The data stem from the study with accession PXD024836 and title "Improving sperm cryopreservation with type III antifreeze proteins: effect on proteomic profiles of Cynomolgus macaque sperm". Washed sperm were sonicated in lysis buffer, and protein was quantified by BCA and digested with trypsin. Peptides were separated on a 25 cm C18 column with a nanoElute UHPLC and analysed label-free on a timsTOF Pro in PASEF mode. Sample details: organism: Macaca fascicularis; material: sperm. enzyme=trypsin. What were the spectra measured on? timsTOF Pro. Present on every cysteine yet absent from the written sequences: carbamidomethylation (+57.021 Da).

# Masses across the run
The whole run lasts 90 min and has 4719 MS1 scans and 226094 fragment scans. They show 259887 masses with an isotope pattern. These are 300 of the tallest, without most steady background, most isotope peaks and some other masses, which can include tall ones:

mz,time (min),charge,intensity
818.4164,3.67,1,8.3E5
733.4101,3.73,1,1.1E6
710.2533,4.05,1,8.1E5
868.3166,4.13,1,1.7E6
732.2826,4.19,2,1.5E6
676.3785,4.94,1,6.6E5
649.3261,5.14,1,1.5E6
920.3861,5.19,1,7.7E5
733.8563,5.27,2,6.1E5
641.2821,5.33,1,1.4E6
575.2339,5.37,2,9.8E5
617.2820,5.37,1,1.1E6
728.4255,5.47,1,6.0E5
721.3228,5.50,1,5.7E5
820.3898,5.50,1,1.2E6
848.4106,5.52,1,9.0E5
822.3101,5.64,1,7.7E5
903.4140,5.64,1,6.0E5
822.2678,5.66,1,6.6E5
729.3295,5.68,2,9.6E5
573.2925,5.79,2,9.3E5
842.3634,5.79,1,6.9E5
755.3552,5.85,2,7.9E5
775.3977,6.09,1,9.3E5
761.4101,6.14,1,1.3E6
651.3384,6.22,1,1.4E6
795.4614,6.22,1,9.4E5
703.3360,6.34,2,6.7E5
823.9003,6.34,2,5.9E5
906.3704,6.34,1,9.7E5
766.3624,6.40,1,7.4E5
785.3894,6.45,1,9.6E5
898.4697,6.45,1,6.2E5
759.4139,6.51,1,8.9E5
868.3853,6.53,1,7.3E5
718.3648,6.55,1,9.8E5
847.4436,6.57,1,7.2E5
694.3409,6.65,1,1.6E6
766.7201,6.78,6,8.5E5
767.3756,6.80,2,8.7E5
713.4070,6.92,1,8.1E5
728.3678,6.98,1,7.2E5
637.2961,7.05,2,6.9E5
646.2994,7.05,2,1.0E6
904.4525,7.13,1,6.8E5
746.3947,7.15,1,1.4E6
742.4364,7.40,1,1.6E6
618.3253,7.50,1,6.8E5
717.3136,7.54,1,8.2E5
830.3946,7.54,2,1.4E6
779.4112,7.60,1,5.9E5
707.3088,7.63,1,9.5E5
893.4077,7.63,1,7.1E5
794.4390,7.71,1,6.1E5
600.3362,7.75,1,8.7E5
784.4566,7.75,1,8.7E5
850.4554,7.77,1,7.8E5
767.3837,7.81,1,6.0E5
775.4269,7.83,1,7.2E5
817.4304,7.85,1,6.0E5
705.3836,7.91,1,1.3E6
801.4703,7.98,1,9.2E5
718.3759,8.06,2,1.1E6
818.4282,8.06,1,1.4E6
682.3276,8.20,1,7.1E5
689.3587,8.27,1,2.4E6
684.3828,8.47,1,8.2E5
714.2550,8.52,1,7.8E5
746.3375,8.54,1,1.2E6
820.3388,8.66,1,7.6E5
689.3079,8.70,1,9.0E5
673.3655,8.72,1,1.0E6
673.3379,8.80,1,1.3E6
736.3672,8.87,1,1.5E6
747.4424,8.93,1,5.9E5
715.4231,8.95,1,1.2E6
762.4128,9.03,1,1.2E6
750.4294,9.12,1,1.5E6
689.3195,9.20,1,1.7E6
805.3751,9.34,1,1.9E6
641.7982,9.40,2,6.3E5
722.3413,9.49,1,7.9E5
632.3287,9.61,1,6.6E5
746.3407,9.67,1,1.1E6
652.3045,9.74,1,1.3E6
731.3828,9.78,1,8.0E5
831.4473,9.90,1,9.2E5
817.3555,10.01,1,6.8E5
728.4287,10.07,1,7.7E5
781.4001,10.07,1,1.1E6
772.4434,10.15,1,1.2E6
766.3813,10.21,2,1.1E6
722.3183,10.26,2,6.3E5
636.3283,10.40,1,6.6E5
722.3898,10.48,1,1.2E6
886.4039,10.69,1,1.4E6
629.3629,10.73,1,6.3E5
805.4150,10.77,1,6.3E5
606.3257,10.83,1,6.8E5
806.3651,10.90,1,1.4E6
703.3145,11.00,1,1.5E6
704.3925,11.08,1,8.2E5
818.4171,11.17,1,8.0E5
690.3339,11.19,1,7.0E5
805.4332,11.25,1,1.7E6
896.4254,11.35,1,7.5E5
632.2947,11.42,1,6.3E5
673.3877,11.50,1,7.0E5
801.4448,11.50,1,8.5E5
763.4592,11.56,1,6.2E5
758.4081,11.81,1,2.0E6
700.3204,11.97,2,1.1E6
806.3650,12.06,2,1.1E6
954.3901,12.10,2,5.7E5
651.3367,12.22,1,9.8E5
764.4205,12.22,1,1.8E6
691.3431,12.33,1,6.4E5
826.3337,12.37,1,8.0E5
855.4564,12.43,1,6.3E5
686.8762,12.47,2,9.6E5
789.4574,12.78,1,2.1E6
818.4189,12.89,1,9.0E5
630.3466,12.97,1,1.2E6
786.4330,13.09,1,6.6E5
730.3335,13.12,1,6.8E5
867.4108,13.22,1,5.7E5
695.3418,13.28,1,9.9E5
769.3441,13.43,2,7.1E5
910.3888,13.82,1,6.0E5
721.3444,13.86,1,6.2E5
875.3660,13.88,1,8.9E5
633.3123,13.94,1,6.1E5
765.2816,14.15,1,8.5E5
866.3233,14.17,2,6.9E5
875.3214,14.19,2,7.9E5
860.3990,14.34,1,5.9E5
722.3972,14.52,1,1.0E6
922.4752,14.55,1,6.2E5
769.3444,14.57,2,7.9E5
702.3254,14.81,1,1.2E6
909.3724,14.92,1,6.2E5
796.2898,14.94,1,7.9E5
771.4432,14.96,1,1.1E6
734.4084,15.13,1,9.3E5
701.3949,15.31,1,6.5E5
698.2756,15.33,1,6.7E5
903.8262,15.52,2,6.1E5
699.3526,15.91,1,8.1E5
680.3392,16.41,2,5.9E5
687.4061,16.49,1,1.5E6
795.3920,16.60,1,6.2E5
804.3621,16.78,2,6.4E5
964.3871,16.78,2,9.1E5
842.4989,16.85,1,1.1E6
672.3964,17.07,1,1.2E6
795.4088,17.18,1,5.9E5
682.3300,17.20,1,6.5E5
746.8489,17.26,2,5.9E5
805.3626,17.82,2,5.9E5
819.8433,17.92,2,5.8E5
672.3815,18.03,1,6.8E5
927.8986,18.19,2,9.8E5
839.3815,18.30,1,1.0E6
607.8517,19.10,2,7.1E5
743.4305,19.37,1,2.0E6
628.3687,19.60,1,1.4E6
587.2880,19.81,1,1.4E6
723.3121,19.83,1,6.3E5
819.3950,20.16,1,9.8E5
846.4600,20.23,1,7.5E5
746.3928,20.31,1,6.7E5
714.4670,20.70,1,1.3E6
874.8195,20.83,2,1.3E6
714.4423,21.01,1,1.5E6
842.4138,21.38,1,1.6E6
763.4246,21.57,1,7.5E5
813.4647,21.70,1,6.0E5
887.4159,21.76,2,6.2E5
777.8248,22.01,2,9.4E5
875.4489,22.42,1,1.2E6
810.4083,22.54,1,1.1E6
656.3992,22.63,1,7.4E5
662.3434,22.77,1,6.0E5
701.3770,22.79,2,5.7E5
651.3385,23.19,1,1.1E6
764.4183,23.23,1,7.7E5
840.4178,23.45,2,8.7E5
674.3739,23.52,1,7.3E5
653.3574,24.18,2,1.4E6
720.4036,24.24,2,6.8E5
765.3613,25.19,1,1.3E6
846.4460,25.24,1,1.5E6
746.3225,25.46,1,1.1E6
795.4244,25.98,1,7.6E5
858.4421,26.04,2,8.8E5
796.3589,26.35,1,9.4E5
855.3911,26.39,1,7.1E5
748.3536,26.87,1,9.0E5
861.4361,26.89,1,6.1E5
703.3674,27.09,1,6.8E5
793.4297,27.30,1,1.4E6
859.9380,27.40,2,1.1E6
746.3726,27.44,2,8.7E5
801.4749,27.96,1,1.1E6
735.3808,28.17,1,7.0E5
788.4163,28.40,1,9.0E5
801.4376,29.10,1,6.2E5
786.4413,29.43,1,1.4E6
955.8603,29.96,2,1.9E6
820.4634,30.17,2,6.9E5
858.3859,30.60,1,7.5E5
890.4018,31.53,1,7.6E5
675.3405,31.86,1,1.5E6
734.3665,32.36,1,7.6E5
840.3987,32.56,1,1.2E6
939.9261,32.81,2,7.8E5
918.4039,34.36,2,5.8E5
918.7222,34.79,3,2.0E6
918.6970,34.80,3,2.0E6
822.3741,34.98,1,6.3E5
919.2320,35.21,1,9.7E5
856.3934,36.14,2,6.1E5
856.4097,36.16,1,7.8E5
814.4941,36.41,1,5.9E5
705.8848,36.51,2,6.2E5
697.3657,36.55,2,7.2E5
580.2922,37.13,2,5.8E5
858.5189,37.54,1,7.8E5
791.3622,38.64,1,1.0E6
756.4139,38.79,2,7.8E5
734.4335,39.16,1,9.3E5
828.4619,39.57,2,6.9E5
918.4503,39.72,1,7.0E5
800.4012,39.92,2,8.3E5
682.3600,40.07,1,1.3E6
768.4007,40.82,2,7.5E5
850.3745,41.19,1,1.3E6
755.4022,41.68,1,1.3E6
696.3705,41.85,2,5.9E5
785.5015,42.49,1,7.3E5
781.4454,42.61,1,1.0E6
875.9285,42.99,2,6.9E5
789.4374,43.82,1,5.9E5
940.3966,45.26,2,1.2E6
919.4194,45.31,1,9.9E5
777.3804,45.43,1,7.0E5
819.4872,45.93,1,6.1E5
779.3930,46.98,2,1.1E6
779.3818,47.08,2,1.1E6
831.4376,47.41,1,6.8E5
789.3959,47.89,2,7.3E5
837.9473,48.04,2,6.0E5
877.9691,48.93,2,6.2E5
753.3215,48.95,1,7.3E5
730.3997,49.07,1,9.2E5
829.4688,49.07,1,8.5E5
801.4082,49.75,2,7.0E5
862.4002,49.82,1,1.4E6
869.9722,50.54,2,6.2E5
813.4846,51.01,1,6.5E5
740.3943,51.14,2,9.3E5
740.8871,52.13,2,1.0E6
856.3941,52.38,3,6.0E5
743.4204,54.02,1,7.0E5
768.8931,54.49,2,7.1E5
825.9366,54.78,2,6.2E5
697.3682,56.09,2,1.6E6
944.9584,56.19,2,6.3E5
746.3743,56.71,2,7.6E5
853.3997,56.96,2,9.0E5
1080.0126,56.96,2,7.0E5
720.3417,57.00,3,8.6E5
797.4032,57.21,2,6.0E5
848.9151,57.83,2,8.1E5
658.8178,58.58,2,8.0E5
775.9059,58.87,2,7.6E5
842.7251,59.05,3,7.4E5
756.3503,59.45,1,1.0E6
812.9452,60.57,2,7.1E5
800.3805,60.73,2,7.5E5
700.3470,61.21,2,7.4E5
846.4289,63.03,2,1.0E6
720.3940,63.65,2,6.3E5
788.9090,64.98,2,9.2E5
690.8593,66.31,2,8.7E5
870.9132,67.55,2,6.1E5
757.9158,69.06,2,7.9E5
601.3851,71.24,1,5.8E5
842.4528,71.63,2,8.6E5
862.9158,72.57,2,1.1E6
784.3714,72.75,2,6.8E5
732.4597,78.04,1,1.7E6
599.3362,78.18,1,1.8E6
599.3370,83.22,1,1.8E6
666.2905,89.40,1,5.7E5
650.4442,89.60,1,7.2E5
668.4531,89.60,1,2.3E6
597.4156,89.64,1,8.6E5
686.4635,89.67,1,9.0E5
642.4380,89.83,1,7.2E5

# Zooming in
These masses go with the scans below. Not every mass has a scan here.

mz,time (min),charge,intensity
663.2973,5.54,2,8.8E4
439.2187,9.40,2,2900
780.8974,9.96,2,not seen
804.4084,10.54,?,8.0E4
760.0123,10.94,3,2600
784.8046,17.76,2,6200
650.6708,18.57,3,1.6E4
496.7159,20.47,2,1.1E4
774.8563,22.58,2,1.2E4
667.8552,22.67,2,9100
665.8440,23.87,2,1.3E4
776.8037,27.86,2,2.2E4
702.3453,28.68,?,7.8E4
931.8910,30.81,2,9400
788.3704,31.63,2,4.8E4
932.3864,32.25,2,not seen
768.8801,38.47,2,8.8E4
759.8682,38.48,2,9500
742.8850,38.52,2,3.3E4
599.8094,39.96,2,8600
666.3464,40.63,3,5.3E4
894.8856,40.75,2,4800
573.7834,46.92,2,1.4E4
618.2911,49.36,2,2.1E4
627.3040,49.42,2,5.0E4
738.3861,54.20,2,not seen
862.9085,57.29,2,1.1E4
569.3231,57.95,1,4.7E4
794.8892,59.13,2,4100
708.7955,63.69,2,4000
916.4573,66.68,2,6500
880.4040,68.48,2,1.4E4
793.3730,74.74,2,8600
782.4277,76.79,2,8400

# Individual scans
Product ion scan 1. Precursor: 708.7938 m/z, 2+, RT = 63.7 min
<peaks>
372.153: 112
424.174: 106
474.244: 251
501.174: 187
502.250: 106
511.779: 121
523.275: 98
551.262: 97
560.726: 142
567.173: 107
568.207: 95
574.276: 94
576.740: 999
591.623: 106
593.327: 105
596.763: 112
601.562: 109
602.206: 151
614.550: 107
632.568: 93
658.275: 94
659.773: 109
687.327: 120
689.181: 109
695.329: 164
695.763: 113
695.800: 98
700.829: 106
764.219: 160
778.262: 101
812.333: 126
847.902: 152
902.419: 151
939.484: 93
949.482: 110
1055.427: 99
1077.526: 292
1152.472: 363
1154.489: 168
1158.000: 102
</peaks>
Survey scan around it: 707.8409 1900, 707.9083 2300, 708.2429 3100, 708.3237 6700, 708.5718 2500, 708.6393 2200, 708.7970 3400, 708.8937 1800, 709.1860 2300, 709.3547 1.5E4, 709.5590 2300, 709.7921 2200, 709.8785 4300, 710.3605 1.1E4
Identified fragments:
551.262 y4
812.333 y6
1055.427 y8
1152.472 y9
576.740 y9++
658.275 y10++
501.174 internal-PNEC
Matches: {"TYPNECTLCMK": "99%"}

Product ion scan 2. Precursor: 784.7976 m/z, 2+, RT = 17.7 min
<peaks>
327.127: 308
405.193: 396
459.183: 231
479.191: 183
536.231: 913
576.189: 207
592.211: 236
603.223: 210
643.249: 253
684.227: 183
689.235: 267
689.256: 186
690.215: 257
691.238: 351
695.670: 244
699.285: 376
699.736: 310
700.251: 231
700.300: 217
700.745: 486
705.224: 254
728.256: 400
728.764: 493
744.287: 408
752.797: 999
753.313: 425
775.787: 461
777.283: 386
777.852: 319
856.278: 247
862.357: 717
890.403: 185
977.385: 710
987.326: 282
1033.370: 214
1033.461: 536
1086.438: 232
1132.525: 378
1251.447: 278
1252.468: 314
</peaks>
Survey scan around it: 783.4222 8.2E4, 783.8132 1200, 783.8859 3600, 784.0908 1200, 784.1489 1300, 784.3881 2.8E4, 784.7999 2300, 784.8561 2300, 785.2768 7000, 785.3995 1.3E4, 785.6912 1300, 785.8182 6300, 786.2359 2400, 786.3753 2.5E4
Identified fragments:
405.193 y3
536.231 y4
699.285 y5
862.357 y6
977.385 y7
1251.447 y9
699.736 y10++
728.256 y11++
592.211 b5
1033.370 b8
691.238 y10-NH3++
689.235 b6-H2O
690.215 b6-NH3
752.797 precursor-CH4SO++
775.787 precursor-H2O++
728.764 y11++ isotope
Matches: {"IGM[Oxidation]NCDYYMEEK": "99%"}

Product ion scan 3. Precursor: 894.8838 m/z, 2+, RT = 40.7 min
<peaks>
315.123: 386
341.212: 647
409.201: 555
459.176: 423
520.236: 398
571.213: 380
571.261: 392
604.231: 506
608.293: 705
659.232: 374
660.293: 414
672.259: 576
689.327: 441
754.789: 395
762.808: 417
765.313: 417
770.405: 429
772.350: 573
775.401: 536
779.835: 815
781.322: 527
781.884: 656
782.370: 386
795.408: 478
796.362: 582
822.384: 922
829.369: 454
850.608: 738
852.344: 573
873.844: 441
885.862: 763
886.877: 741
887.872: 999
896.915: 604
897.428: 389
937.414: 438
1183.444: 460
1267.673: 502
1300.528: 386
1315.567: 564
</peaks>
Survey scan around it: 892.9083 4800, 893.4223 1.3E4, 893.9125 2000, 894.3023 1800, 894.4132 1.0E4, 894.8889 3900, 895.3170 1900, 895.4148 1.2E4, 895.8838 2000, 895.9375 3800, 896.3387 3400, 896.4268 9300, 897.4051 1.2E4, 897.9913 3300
Identified fragments:
409.201 y3
608.293 y5
822.384 y7
937.414 y8
1315.567 y11
779.835 y13++
829.369 y14++
852.344 b7
520.236 y4-NH3
571.213 b5-NH3
672.259 b6-NH3
885.862 precursor-H2O++
315.123 internal-AQD
459.176 internal-N[Deamidated]QNT
Matches: {"MVN[Deamidated]QNTYDDVAQDFK": "75%", "MVNQ[Deamidated]NTYDDVAQDFK": "20%"}
These differ only in where the modification sits.

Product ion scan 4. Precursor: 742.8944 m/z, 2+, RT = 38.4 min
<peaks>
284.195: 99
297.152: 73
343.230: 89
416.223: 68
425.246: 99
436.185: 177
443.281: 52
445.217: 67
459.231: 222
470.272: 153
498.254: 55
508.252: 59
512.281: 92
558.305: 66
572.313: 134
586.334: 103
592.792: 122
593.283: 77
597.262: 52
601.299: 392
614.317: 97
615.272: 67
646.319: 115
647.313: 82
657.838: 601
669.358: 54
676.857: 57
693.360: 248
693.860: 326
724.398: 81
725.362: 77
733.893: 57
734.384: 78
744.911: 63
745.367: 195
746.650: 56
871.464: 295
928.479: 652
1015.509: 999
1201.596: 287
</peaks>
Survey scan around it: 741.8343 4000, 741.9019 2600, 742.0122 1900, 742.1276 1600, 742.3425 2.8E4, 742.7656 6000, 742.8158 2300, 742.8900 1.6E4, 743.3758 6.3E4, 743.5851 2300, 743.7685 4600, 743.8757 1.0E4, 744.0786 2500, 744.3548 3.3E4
Identified fragments:
436.185 y3
646.319 y5
871.464 y7
928.479 y8
1015.509 y9
508.252 y9++
1201.596 y10
601.299 y10++
657.838 y11++
693.360 y12++
284.195 b3
470.272 b4
614.317 b6
725.362 y6-H2O
592.792 y10-NH3++
724.398 b7-H2O
733.893 precursor-H2O++
734.384 precursor-NH3++
459.231 internal-WSGK
597.262 internal-PPICE
693.860 y12++ isotope
Matches: {"VAIWSGKPPICEK": "50%", "VAIWSGKPPLCEK": "50%"}
Mass alone cannot separate the I and L versions.

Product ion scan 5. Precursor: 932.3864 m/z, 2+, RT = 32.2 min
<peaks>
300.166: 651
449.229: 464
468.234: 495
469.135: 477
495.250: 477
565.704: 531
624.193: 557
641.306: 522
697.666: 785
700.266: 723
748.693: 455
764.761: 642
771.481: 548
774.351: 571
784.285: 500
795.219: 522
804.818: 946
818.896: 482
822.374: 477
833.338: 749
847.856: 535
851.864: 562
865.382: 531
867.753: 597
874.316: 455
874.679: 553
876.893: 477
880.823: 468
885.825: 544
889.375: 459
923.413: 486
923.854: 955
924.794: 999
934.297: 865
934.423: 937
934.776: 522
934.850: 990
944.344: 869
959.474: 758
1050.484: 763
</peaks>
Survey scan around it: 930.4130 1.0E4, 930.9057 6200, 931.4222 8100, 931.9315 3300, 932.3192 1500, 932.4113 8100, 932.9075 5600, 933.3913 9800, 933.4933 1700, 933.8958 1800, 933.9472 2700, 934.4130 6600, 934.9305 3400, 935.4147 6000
Identified fragments:
700.266 y5
944.344 y7
833.338 y14++
495.250 b6
Matches: {"TPGPAAYYVEDCYN[Deamidated]SR": "40%", "something unlisted": "60%"}

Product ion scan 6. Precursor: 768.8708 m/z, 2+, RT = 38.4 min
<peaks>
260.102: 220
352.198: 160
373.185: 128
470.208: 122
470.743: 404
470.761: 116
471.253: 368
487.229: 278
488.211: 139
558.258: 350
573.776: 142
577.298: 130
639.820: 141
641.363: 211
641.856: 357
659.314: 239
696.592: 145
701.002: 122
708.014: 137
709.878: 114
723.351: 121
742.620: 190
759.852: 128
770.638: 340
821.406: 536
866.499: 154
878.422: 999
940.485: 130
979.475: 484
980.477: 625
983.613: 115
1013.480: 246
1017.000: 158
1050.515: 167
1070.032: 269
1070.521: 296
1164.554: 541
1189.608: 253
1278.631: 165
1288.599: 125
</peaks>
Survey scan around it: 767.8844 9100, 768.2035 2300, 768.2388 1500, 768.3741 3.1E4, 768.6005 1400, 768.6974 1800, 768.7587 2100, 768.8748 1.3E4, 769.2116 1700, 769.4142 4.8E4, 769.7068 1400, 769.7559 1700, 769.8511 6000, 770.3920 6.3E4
Identified fragments:
577.298 y5
821.406 y7
878.422 y8
979.475 y9
1050.515 y10
1164.554 y11
260.102 b2
373.185 b3
487.229 b4
558.258 b5
659.314 b6
573.776 y11-H2O++
470.208 b4-NH3
759.852 precursor-H2O++
Matches: {"CVINATGPFTDSVR": "99%"}

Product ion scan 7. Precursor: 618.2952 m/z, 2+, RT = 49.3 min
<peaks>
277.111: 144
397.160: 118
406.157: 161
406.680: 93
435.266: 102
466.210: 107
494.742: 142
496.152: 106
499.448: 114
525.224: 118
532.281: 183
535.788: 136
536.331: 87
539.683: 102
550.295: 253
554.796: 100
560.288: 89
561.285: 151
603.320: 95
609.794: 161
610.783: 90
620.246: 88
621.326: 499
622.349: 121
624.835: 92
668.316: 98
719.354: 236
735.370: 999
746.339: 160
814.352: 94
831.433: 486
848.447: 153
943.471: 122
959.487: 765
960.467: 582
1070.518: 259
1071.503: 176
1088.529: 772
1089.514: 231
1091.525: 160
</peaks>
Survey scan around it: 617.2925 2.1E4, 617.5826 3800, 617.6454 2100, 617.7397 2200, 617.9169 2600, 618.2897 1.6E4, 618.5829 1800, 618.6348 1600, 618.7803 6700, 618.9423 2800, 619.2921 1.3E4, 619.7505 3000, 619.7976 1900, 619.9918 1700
Identified fragments:
435.266 y3
550.295 y4
621.326 y5
735.370 y6
848.447 y7
959.487 y8
1088.529 y9
277.111 b2
532.281 y4-H2O
603.320 y5-H2O
831.433 y7-NH3
1070.518 y9-H2O
1071.503 y9-NH3
609.794 precursor-NH3++
Matches: {"FEE[Dehydrated]LNADLFR": "85%", "something unlisted": "15%"}

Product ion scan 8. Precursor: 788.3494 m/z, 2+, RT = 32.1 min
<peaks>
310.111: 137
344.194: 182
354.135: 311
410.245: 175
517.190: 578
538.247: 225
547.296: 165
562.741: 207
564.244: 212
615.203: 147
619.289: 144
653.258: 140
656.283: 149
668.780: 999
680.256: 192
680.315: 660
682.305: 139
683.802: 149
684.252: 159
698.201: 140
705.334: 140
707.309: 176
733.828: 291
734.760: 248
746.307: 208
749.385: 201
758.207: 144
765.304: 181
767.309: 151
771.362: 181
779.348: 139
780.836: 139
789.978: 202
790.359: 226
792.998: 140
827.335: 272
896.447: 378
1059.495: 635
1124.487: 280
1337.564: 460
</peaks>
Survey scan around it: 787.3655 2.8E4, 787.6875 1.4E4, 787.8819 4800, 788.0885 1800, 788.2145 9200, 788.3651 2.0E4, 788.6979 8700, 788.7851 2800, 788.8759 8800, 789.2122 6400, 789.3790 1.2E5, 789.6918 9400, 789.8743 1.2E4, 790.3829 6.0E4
Identified fragments:
749.385 y7
896.447 y8
1059.495 y9
680.315 y11++
354.135 b3
517.190 b4
680.256 b5
827.335 b6
1124.487 b9-H2O
562.741 b9-H2O++
779.348 precursor-H2O++
Matches: {"TDHYYFSDLTTGR": "80%", "something unlisted": "20%"}

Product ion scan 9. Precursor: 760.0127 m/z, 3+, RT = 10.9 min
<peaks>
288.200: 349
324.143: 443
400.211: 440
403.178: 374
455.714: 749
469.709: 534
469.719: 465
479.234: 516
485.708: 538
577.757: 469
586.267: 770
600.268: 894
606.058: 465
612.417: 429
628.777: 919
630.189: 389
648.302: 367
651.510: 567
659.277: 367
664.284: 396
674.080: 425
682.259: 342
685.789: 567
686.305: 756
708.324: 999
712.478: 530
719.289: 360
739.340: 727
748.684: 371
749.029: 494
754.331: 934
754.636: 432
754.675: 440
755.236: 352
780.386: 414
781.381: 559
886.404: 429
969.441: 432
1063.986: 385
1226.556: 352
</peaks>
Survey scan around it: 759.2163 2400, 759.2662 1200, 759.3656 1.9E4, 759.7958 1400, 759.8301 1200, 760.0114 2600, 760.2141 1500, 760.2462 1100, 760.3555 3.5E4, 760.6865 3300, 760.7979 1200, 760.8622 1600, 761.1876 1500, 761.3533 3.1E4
Identified fragments:
288.200 y2
780.386 y6
1226.556 y10
739.340 y12++
479.234 b5
469.719 b9++
600.268 b11++
628.777 b12++
400.211 y3-NH3
754.331 precursor-NH3+++
403.178 internal-QHH
Matches: {"GVGQHHNAHNFGNQSFEELR": "90%"}

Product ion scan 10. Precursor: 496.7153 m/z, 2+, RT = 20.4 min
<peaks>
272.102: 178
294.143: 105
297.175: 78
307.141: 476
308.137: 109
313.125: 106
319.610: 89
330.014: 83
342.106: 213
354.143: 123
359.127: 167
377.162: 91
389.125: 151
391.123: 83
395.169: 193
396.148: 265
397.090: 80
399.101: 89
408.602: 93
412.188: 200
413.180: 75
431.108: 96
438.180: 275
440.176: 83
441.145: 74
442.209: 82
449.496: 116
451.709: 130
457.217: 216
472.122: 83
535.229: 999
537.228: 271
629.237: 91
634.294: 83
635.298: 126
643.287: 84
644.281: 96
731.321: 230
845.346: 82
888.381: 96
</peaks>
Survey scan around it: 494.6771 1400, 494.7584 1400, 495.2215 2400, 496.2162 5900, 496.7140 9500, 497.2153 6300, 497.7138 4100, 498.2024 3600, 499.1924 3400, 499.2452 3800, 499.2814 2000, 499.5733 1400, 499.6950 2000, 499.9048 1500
Identified fragments:
307.141 y2
438.180 y3
535.229 y4
634.294 y5
731.321 y6
359.127 b3
342.106 b3-NH3
294.143 internal-N[Ammonia-loss]VP
389.125 internal-PMC
Matches: {"NFN[Ammonia-loss]VPMCK": "65%", "N[Ammonia-loss]FNVPMCK": "10%", "something unlisted": "25%"}
These differ only in where the modification sits.

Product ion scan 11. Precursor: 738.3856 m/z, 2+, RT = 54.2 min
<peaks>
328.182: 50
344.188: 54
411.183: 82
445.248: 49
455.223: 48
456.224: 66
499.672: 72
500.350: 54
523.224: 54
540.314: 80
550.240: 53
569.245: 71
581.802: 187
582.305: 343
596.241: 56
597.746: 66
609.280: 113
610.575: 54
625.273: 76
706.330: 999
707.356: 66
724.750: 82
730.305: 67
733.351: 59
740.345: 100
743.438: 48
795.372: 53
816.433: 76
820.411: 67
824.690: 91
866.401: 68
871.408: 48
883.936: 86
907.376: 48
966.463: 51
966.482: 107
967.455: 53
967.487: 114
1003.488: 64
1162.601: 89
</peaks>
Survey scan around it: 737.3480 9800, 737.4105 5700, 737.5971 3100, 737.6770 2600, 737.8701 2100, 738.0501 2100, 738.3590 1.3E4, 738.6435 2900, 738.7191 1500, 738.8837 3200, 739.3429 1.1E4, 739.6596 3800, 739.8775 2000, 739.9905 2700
Identified fragments:
609.280 y5
706.330 y6
966.482 y8
1162.601 y10
581.802 y10++
967.487 y8 isotope
Matches: {"ALEPVFLPPYDSK": "90%"}

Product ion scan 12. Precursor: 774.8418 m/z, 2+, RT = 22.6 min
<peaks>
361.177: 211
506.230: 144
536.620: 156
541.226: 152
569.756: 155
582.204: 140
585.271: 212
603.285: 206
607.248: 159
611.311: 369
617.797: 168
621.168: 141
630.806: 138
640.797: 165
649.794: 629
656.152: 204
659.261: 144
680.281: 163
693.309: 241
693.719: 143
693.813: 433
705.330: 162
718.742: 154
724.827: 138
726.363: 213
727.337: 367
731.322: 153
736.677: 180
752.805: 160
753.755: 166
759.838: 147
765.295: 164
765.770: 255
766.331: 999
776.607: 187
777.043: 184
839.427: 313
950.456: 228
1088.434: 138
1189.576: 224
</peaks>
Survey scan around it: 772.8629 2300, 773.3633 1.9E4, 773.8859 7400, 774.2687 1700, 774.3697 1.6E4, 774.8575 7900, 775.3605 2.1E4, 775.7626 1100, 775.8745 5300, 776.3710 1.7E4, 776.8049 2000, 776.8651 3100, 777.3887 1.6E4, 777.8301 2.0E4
Identified fragments:
361.177 y3
611.311 y5
726.363 y6
839.427 y7
585.271 y10++
649.794 y11++
693.309 y12++
582.204 b5
950.456 y8-NH3
640.797 y11-H2O++
766.331 precursor-NH3++
Matches: {"YSESDQIDHLADR": "99%"}

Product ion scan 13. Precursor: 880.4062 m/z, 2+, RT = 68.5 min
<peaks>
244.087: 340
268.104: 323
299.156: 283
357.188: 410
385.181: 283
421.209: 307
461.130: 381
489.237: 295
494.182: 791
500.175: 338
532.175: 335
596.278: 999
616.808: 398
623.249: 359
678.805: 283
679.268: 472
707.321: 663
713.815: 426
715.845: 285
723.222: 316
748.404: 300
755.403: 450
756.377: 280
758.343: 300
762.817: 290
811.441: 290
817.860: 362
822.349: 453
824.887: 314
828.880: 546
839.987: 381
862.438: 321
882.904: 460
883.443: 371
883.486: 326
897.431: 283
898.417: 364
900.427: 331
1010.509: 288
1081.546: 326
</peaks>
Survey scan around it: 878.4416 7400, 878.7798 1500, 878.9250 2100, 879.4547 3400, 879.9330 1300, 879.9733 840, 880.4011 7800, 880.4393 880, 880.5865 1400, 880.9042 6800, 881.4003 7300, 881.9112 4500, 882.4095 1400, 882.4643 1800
Identified fragments:
494.182 y4
679.268 y6
596.278 b5
897.431 b8
1010.509 b9
1081.546 b10
Matches: {"DVLHMPGFLAGQCDLS": "80%", "something unlisted": "20%"}

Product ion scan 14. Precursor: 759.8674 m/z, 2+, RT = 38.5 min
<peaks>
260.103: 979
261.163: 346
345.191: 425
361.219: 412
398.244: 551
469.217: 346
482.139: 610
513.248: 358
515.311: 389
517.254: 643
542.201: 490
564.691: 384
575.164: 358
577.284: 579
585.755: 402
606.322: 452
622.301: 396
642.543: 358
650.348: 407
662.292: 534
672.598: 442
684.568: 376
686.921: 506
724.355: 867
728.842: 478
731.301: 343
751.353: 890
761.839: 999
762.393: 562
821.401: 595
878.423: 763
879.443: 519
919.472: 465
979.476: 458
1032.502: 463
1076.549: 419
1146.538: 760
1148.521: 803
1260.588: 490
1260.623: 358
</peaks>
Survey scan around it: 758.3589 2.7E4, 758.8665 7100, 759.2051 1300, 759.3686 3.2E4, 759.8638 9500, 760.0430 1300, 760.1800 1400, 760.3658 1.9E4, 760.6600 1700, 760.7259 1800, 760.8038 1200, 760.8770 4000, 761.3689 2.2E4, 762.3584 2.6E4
Identified fragments:
361.219 y3
577.284 y5
724.355 y6
821.401 y7
878.423 y8
1032.502 y10
1146.538 y11
260.103 b2
469.217 b4-H2O
345.191 a3
751.353 precursor-NH3++
Matches: {"CVINAT[Dehydrated]GPFTDSVR": "30%", "something unlisted": "70%"}

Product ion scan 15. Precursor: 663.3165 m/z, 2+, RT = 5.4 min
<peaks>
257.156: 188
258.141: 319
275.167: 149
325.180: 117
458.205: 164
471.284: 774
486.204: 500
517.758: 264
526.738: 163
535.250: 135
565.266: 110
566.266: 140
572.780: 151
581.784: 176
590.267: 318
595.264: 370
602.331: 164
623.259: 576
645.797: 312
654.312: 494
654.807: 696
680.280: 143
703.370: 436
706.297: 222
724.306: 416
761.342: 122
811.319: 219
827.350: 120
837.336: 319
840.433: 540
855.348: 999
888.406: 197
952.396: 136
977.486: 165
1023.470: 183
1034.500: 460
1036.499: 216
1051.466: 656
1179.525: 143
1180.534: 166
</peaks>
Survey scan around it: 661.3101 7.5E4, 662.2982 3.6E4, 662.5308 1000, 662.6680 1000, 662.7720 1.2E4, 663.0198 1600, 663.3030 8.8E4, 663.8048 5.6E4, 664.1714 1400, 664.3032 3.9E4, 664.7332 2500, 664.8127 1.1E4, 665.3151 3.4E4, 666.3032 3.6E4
Identified fragments:
275.167 y2
471.284 y4
602.331 y5
703.370 y6
840.433 y7
977.486 y8
1034.500 y9
517.758 y9++
581.784 y10++
486.204 b4
623.259 b5
724.306 b6
855.348 b7
952.396 b8
1051.466 b9
1179.525 b10
590.267 b10++
257.156 y2-H2O
258.141 y2-NH3
572.780 y10-H2O++
706.297 b6-H2O
837.336 b7-H2O
595.264 a5
827.350 a7
1023.470 a9
654.312 precursor-H2O++
654.807 precursor-NH3++
325.180 internal-PVQ
1180.534 b10 isotope
Matches: {"YQGHHTMPVQK": "99%"}

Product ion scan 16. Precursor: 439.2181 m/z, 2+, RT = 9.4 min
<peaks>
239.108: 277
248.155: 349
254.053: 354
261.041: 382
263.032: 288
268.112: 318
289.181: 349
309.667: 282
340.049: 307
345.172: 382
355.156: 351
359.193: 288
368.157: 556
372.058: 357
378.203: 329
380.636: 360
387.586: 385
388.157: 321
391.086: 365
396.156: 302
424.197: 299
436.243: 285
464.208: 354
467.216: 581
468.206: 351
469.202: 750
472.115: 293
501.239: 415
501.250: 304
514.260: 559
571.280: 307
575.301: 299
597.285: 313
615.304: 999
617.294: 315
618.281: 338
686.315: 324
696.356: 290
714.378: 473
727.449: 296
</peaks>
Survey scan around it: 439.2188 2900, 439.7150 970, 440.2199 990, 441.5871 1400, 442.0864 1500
Identified fragments:
514.260 y4
615.304 y5
714.378 y6
501.250 b4
359.193 y3-H2O
696.356 y6-H2O
Matches: {"YVTHETK": "98%"}

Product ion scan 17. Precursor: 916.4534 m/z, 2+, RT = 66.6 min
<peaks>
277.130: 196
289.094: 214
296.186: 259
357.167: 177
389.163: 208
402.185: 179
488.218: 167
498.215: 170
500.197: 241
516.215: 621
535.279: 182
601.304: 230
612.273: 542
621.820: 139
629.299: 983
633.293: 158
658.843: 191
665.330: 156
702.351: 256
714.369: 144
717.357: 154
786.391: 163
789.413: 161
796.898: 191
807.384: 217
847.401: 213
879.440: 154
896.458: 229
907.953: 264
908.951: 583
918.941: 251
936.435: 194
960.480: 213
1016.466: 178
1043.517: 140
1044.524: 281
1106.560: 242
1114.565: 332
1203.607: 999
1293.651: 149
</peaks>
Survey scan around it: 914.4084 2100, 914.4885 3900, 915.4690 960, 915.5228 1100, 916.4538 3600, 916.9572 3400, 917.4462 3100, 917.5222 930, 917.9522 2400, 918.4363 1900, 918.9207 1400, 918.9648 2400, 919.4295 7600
Identified fragments:
702.351 y6
936.435 y8
1106.560 y10
1203.607 y11
658.843 y12++
516.215 b4
629.299 b5
896.458 b8
1043.517 b9
1293.651 b11
714.369 y13-NH3++
498.215 b4-H2O
612.273 b5-NH3
879.440 b8-NH3
601.304 a5
907.953 precursor-NH3++
289.094 internal-CQ
Matches: {"QVCQLPGLFSYAQHIA": "90%"}

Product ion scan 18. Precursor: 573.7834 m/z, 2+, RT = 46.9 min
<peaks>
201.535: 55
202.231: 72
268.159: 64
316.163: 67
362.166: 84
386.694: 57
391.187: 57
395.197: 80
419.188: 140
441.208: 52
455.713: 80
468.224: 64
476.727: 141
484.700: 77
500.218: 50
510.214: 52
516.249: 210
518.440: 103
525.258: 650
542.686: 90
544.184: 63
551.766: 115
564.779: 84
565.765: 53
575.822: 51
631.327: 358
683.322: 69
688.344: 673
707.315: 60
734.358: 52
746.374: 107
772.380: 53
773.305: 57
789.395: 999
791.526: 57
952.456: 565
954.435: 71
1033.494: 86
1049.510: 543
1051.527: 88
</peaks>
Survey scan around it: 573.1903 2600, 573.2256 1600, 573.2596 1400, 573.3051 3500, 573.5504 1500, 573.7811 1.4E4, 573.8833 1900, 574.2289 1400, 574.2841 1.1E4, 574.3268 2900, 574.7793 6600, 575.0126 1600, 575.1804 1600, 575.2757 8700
Identified fragments:
631.327 y5
688.344 y6
789.395 y7
395.197 y7++
952.456 y8
476.727 y8++
1049.510 y9
525.258 y9++
468.224 y8-NH3++
441.208 b4-H2O
954.435 b9-H2O
564.779 precursor-H2O++
362.166 internal-PYT
419.188 internal-PYTG
Matches: {"PPYTGPCKAR": "99%"}

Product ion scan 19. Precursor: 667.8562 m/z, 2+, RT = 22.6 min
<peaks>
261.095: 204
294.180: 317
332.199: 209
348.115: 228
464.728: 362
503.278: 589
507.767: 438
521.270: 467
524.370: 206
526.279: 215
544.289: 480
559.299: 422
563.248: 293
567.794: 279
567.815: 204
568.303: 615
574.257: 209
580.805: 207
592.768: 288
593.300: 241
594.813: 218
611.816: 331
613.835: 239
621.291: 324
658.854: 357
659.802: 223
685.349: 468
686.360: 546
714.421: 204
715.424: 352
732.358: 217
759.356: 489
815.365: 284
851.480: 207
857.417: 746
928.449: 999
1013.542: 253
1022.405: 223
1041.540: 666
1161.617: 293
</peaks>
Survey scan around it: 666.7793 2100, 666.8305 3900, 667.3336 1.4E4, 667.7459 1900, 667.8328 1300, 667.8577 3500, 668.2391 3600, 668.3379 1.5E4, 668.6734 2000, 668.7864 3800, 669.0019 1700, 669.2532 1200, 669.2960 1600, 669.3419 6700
Identified fragments:
294.180 y2
714.421 y6
851.480 y7
503.278 y9++
567.794 y10++
621.291 b6
857.417 b8
928.449 b9
464.728 b9++
1041.540 b10
521.270 b10++
594.813 b11++
593.300 a6
1013.542 a10
658.854 precursor-H2O++
Matches: {"LSEGPHHVALFK": "99%"}

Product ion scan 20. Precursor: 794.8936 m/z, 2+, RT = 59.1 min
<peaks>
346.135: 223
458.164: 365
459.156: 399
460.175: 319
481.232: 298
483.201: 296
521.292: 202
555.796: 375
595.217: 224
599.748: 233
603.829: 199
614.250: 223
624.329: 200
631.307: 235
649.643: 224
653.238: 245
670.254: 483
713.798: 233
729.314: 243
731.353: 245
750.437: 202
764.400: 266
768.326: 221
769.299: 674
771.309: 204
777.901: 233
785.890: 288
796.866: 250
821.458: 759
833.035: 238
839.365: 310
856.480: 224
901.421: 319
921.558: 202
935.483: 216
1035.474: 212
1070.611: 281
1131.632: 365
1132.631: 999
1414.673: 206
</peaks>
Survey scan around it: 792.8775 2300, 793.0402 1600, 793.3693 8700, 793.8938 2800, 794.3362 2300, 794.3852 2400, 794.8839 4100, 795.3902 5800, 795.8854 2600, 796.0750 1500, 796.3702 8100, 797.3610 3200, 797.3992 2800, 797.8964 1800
Identified fragments:
750.437 y6
821.458 y7
1131.632 y10
458.164 b4
768.326 b7
839.365 b8
1035.474 b10-H2O
785.890 precursor-H2O++
Matches: {"QMT[Dehydrated]DPNVALTFLEK": "25%", "QMTD[Dehydrated]PNVALTFLEK": "15%", "something unlisted": "60%"}
These differ only in where the modification sits.

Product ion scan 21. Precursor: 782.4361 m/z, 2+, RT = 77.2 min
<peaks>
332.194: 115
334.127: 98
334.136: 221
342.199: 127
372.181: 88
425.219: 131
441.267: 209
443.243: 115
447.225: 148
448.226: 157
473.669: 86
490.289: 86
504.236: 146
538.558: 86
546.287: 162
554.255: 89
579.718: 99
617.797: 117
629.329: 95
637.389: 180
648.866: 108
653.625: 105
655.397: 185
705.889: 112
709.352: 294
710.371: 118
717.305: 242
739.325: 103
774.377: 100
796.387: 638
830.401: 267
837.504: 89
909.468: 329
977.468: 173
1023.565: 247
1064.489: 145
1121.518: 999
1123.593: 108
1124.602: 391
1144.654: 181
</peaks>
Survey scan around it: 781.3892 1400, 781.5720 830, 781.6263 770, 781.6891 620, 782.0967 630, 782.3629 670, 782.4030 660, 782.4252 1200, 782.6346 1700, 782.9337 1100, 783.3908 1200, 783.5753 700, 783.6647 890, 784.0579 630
Identified fragments:
447.225 y4
546.287 y5
709.352 y6
796.387 y7
909.468 y8
1123.593 y10
342.199 b3
441.267 b4
655.397 b6
637.389 b6-H2O
837.504 b8-H2O
372.181 internal-VASN
443.243 internal-ELVT
Matches: {"VELVTLLSYVASNR": "90%"}

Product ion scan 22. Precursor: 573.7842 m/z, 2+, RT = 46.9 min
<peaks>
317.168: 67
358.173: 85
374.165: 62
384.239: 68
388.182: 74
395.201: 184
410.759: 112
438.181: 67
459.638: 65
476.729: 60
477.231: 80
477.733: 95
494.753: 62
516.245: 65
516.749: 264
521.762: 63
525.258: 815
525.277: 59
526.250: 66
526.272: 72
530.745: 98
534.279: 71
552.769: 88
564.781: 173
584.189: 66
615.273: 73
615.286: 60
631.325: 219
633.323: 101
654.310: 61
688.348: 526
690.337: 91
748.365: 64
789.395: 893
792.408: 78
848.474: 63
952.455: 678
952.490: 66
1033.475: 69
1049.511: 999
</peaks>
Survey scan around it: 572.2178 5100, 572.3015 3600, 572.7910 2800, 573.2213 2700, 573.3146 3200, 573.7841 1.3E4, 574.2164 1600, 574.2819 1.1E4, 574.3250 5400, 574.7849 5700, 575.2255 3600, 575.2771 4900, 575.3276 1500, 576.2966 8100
The same precursor as scan 18 and at about the same time. The peaks in common include that scan's y5, y6, y7, y7++, y8, y8++, y9 and y9++.
Identified fragments:
534.279 y4
631.325 y5
688.348 y6
789.395 y7
395.201 y7++
952.455 y8
476.729 y8++
1049.511 y9
525.258 y9++
358.173 b3
516.245 b5
516.749 y9-NH3++
564.781 precursor-H2O++
Matches: {"PPYTGPCKAR": "99%"}

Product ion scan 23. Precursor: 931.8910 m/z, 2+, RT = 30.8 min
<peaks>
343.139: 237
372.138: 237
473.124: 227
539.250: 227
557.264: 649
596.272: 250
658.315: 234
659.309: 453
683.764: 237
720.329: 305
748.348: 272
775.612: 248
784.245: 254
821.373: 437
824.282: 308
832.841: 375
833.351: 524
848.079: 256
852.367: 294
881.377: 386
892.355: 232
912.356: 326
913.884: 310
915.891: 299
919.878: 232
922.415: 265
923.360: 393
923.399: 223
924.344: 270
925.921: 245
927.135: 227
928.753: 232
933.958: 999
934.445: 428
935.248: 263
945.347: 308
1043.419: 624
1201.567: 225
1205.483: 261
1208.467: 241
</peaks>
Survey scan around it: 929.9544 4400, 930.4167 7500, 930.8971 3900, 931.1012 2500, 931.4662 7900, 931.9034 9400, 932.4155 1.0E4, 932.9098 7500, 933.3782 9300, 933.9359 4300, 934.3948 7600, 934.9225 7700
Identified fragments:
539.250 y4
1205.483 y9
832.841 y14++
881.377 y15++
658.315 b7
821.373 b8
923.399 precursor-NH3++
Matches: {"TPGPAAYYVEDCYNSR": "90%"}

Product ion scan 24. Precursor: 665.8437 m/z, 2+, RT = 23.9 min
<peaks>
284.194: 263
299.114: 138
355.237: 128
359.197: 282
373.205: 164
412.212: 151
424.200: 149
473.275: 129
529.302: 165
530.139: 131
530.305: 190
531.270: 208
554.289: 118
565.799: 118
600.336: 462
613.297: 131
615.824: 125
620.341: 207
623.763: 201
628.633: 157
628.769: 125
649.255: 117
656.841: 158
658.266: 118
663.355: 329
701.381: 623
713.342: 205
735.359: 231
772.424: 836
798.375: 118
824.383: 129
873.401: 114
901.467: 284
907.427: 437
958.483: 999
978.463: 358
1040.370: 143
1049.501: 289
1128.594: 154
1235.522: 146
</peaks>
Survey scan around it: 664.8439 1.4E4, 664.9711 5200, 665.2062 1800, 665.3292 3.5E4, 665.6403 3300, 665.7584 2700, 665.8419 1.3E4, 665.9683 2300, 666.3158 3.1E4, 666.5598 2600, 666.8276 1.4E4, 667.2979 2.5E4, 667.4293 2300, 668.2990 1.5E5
Identified fragments:
359.197 y3
529.302 y5
600.336 y6
701.381 y7
772.424 y8
901.467 y9
958.483 y10
1128.594 y12
373.205 b4
412.212 b5-H2O
713.342 b8-H2O
656.841 precursor-H2O++
Matches: {"TTGLGEATAGLPSR": "99%"}

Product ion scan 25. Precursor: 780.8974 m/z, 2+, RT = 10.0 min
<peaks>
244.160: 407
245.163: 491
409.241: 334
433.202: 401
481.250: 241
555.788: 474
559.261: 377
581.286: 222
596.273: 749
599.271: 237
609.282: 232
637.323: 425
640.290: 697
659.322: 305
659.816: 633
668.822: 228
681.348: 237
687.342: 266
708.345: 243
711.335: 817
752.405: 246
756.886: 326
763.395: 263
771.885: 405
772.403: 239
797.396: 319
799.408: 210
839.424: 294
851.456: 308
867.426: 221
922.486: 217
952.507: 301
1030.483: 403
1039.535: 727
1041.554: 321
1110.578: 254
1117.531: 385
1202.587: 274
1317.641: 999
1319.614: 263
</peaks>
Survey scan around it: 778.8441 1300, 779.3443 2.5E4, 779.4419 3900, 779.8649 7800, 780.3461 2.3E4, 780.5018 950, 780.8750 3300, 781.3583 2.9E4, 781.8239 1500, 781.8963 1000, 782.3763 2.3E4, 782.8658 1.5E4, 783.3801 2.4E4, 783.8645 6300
Identified fragments:
244.160 y2
640.290 y6
711.335 y7
839.424 y8
952.507 y9
1039.535 y10
1110.578 y11
555.788 y11++
637.323 y12++
609.282 b6
1202.587 b12
1317.641 b13
659.322 b13++
433.202 b4-H2O
481.250 b10-NH3++
581.286 a6
771.885 precursor-H2O++
772.403 precursor-NH3++
Matches: {"SLSYASLKAGSHDPK": "99%"}

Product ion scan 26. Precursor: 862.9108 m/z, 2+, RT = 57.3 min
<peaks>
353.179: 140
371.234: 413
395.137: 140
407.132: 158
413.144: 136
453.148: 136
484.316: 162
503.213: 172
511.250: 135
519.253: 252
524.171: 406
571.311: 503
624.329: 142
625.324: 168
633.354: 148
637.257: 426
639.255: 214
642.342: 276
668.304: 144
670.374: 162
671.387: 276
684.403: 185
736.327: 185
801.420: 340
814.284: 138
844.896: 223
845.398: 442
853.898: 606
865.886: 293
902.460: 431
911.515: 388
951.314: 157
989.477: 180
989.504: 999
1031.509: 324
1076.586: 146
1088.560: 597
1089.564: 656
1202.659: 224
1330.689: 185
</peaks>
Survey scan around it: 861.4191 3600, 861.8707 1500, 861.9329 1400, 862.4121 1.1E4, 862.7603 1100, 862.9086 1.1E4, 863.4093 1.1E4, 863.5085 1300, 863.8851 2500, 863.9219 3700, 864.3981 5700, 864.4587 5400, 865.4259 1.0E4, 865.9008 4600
Identified fragments:
371.234 y3
484.316 y4
670.374 y6
801.420 y7
902.460 y8
989.504 y9
1088.560 y10
1330.689 y12
395.137 b3
524.171 b4
637.257 b5
736.327 b6
853.898 precursor-H2O++
1089.564 y10 isotope
Matches: {"ACYELVSTMDALPVR": "99%"}

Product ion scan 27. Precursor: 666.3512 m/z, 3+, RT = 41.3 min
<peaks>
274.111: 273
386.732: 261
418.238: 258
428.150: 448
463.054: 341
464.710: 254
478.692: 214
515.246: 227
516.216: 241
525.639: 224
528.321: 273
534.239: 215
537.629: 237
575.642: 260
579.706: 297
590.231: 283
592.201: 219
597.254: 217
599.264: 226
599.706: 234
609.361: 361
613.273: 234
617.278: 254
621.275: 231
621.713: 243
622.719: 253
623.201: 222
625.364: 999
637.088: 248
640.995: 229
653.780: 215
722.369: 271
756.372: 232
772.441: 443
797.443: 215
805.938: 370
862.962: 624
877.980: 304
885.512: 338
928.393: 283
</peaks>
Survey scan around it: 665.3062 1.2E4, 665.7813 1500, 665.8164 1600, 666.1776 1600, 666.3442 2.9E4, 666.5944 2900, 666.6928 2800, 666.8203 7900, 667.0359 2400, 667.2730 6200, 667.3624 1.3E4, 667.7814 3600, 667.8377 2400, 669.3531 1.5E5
Identified fragments:
528.321 y4
625.364 y5
772.441 y6
386.732 y6++
885.512 y7
516.216 b4
928.393 b7
464.710 b7++
Matches: {"SWNQQHFALLFPKPQR": "45%", "something unlisted": "55%"}

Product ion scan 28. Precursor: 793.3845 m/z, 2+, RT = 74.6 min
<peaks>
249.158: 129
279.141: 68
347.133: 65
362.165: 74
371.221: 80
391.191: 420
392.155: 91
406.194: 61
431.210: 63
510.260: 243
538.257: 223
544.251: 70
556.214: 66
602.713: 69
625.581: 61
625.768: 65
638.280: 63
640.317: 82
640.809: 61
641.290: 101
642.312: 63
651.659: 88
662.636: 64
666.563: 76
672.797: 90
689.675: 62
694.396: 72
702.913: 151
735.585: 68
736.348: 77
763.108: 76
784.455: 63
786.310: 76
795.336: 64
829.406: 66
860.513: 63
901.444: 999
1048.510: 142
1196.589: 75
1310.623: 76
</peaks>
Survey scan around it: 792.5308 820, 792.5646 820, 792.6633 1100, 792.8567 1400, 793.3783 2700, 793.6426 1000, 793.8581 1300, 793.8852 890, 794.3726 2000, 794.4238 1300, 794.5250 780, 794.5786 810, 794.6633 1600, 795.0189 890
Identified fragments:
901.444 y7
1048.510 y8
391.191 b3
538.257 b4
249.158 a2
Matches: {"YINFFPESWLNR": "90%"}

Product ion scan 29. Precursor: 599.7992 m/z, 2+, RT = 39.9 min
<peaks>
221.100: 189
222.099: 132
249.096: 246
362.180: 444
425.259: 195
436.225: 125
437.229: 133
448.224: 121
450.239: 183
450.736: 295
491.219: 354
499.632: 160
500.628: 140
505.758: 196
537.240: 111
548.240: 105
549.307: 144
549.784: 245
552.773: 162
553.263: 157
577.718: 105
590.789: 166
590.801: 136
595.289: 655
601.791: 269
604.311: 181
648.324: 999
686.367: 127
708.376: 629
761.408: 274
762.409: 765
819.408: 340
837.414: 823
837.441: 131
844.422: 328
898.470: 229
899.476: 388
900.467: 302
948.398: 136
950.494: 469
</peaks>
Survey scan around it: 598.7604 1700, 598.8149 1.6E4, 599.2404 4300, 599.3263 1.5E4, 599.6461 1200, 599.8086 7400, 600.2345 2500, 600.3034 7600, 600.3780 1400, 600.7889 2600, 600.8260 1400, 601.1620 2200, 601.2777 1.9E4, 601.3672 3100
Identified fragments:
448.224 y3
595.289 y4
708.376 y5
837.414 y6
950.494 y7
249.096 b2
362.180 b3
491.219 b4
604.311 b5
819.408 y6-H2O
221.100 a2
590.801 precursor-H2O++
Matches: {"[Glu->pyro-Glu]-EHLELFWSR": "70%", "something unlisted": "30%"}

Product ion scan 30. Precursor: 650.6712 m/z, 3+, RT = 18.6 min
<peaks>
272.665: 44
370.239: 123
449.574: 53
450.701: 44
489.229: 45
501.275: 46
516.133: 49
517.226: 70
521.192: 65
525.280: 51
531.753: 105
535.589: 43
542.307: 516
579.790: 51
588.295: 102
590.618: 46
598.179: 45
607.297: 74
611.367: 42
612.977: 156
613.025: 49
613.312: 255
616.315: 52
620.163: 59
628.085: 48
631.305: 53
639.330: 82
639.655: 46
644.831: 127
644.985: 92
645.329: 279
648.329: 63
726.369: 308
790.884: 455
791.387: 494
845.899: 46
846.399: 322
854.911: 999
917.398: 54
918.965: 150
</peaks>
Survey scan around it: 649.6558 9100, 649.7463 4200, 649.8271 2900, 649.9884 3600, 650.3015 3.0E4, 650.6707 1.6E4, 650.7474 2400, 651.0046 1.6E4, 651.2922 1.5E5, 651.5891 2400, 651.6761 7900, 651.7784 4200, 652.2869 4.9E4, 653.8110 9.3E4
Identified fragments:
542.307 y4
531.753 y8++
588.295 y9++
644.831 y10++
726.369 y11++
790.884 y12++
854.911 y13++
918.965 y14++
612.977 y14+++
370.239 b3
525.280 y4-NH3
639.330 y5-H2O
917.398 y7-NH3
579.790 y9-NH3++
845.899 y13-H2O++
846.399 y13-NH3++
645.329 b5-NH3
644.985 precursor-NH3+++
521.192 internal-QYND
613.312 y14+++ isotope
791.387 y12++ isotope
Matches: {"LKQEYLLQYNDPNRR": "99%"}

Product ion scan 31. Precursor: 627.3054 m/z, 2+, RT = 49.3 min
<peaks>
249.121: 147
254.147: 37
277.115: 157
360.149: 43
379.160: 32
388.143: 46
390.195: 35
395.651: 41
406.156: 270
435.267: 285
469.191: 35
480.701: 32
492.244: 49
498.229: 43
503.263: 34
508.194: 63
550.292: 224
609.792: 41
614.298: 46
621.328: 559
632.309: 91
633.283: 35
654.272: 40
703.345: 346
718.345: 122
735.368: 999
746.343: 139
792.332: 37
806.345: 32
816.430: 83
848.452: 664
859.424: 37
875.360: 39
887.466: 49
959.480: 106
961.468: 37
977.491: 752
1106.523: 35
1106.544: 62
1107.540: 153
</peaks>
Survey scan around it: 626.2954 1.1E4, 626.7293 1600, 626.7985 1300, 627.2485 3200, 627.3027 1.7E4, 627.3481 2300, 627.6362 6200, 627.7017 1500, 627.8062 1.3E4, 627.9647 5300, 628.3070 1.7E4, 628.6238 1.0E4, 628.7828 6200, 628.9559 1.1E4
Compared with scan 7, the neutral mass is about 18.02 Da heavier. Recurring here: that scan's b2, y3, y4, y5, y6 and y7. Moved by the same mass: that scan's y8 to 977.491, y9 to 1106.544.
Identified fragments:
435.267 y3
550.292 y4
621.328 y5
735.368 y6
848.452 y7
977.491 y8
1106.544 y9
277.115 b2
406.156 b3
633.283 b5
718.345 y6-NH3
959.480 y8-H2O
388.143 b3-H2O
249.121 a2
Matches: {"FEELNADLFR": "99%"}
Probable co-eluting peptide: AVCM[Oxidation]LSNTTAIAEAWAR (3+, m/z 627.63): y4 503.263, y5 632.309, y6 703.345, b7 792.332, y7 816.430, y8 887.466

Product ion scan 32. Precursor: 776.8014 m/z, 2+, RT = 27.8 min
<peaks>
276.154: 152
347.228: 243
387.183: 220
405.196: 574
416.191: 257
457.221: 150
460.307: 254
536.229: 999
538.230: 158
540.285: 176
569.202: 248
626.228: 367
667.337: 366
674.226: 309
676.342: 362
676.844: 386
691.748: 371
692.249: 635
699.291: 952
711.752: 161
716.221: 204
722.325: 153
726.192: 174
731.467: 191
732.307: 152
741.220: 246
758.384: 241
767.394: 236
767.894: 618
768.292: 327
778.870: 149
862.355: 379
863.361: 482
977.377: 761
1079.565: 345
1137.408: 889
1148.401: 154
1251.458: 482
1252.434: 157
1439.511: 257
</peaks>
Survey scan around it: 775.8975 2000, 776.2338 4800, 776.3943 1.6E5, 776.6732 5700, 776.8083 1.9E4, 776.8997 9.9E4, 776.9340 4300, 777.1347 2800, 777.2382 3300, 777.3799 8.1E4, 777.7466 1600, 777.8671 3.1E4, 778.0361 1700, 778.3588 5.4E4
Compared with scan 2, the neutral mass is about 15.99 Da lighter. Recurring here: scan 2's y3, y4, y5, y6, y7 and y9. Moved by the same mass, divided by the ion's charge: that scan's y10++ to 691.748.
Identified fragments:
276.154 y2
405.196 y3
536.229 y4
699.291 y5
862.355 y6
977.377 y7
1137.408 y8
569.202 y8++
1251.458 y9
626.228 y9++
691.748 y10++
1439.511 y11
416.191 b4
1148.401 b9
387.183 y3-H2O
711.752 y11-NH3++
674.226 b6-NH3
768.292 precursor-NH3++
Matches: {"IGMNCDYYMEEK": "99%"}

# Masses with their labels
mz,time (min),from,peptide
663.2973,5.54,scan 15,YQGHHTMPVQK
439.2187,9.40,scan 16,YVTHETK
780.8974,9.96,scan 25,SLSYASLKAGSHDPK
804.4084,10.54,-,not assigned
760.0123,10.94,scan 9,GVGQHHNAHNFGNQSFEELR
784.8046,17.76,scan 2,IGM[Oxidation]NCDYYMEEK
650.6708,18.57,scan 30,LKQEYLLQYNDPNRR
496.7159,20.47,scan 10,NFN[Ammonia-loss]VPMCK (uncertain)
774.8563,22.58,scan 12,YSESDQIDHLADR
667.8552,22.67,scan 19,LSEGPHHVALFK
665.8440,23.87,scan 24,TTGLGEATAGLPSR
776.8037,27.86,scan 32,IGMNCDYYMEEK
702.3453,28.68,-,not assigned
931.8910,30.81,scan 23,TPGPAAYYVEDCYNSR
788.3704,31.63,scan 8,TDHYYFSDLTTGR (uncertain)
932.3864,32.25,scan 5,TPGPAAYYVEDCYN[Deamidated]SR (only a guess)
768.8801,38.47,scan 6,CVINATGPFTDSVR
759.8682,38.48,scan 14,CVINAT[Dehydrated]GPFTDSVR (only a guess)
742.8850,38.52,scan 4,VAIWSGKPPICEK (I or L uncertain)
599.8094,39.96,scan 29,[Glu->pyro-Glu]-EHLELFWSR (uncertain)
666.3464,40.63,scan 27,SWNQQHFALLFPKPQR (only a guess)
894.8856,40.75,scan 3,MVN[Deamidated]QNTYDDVAQDFK (site uncertain)
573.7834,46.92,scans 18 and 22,PPYTGPCKAR
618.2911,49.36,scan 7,FEE[Dehydrated]LNADLFR
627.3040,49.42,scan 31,FEELNADLFR
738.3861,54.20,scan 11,ALEPVFLPPYDSK
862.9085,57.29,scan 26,ACYELVSTMDALPVR
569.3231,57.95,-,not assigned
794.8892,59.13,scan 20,QMT[Dehydrated]DPNVALTFLEK (only a guess)
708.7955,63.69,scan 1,TYPNECTLCMK
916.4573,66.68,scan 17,QVCQLPGLFSYAQHIA
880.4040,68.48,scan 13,DVLHMPGFLAGQCDLS (uncertain)
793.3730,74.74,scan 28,YINFFPESWLNR
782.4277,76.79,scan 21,VELVTLLSYVASNR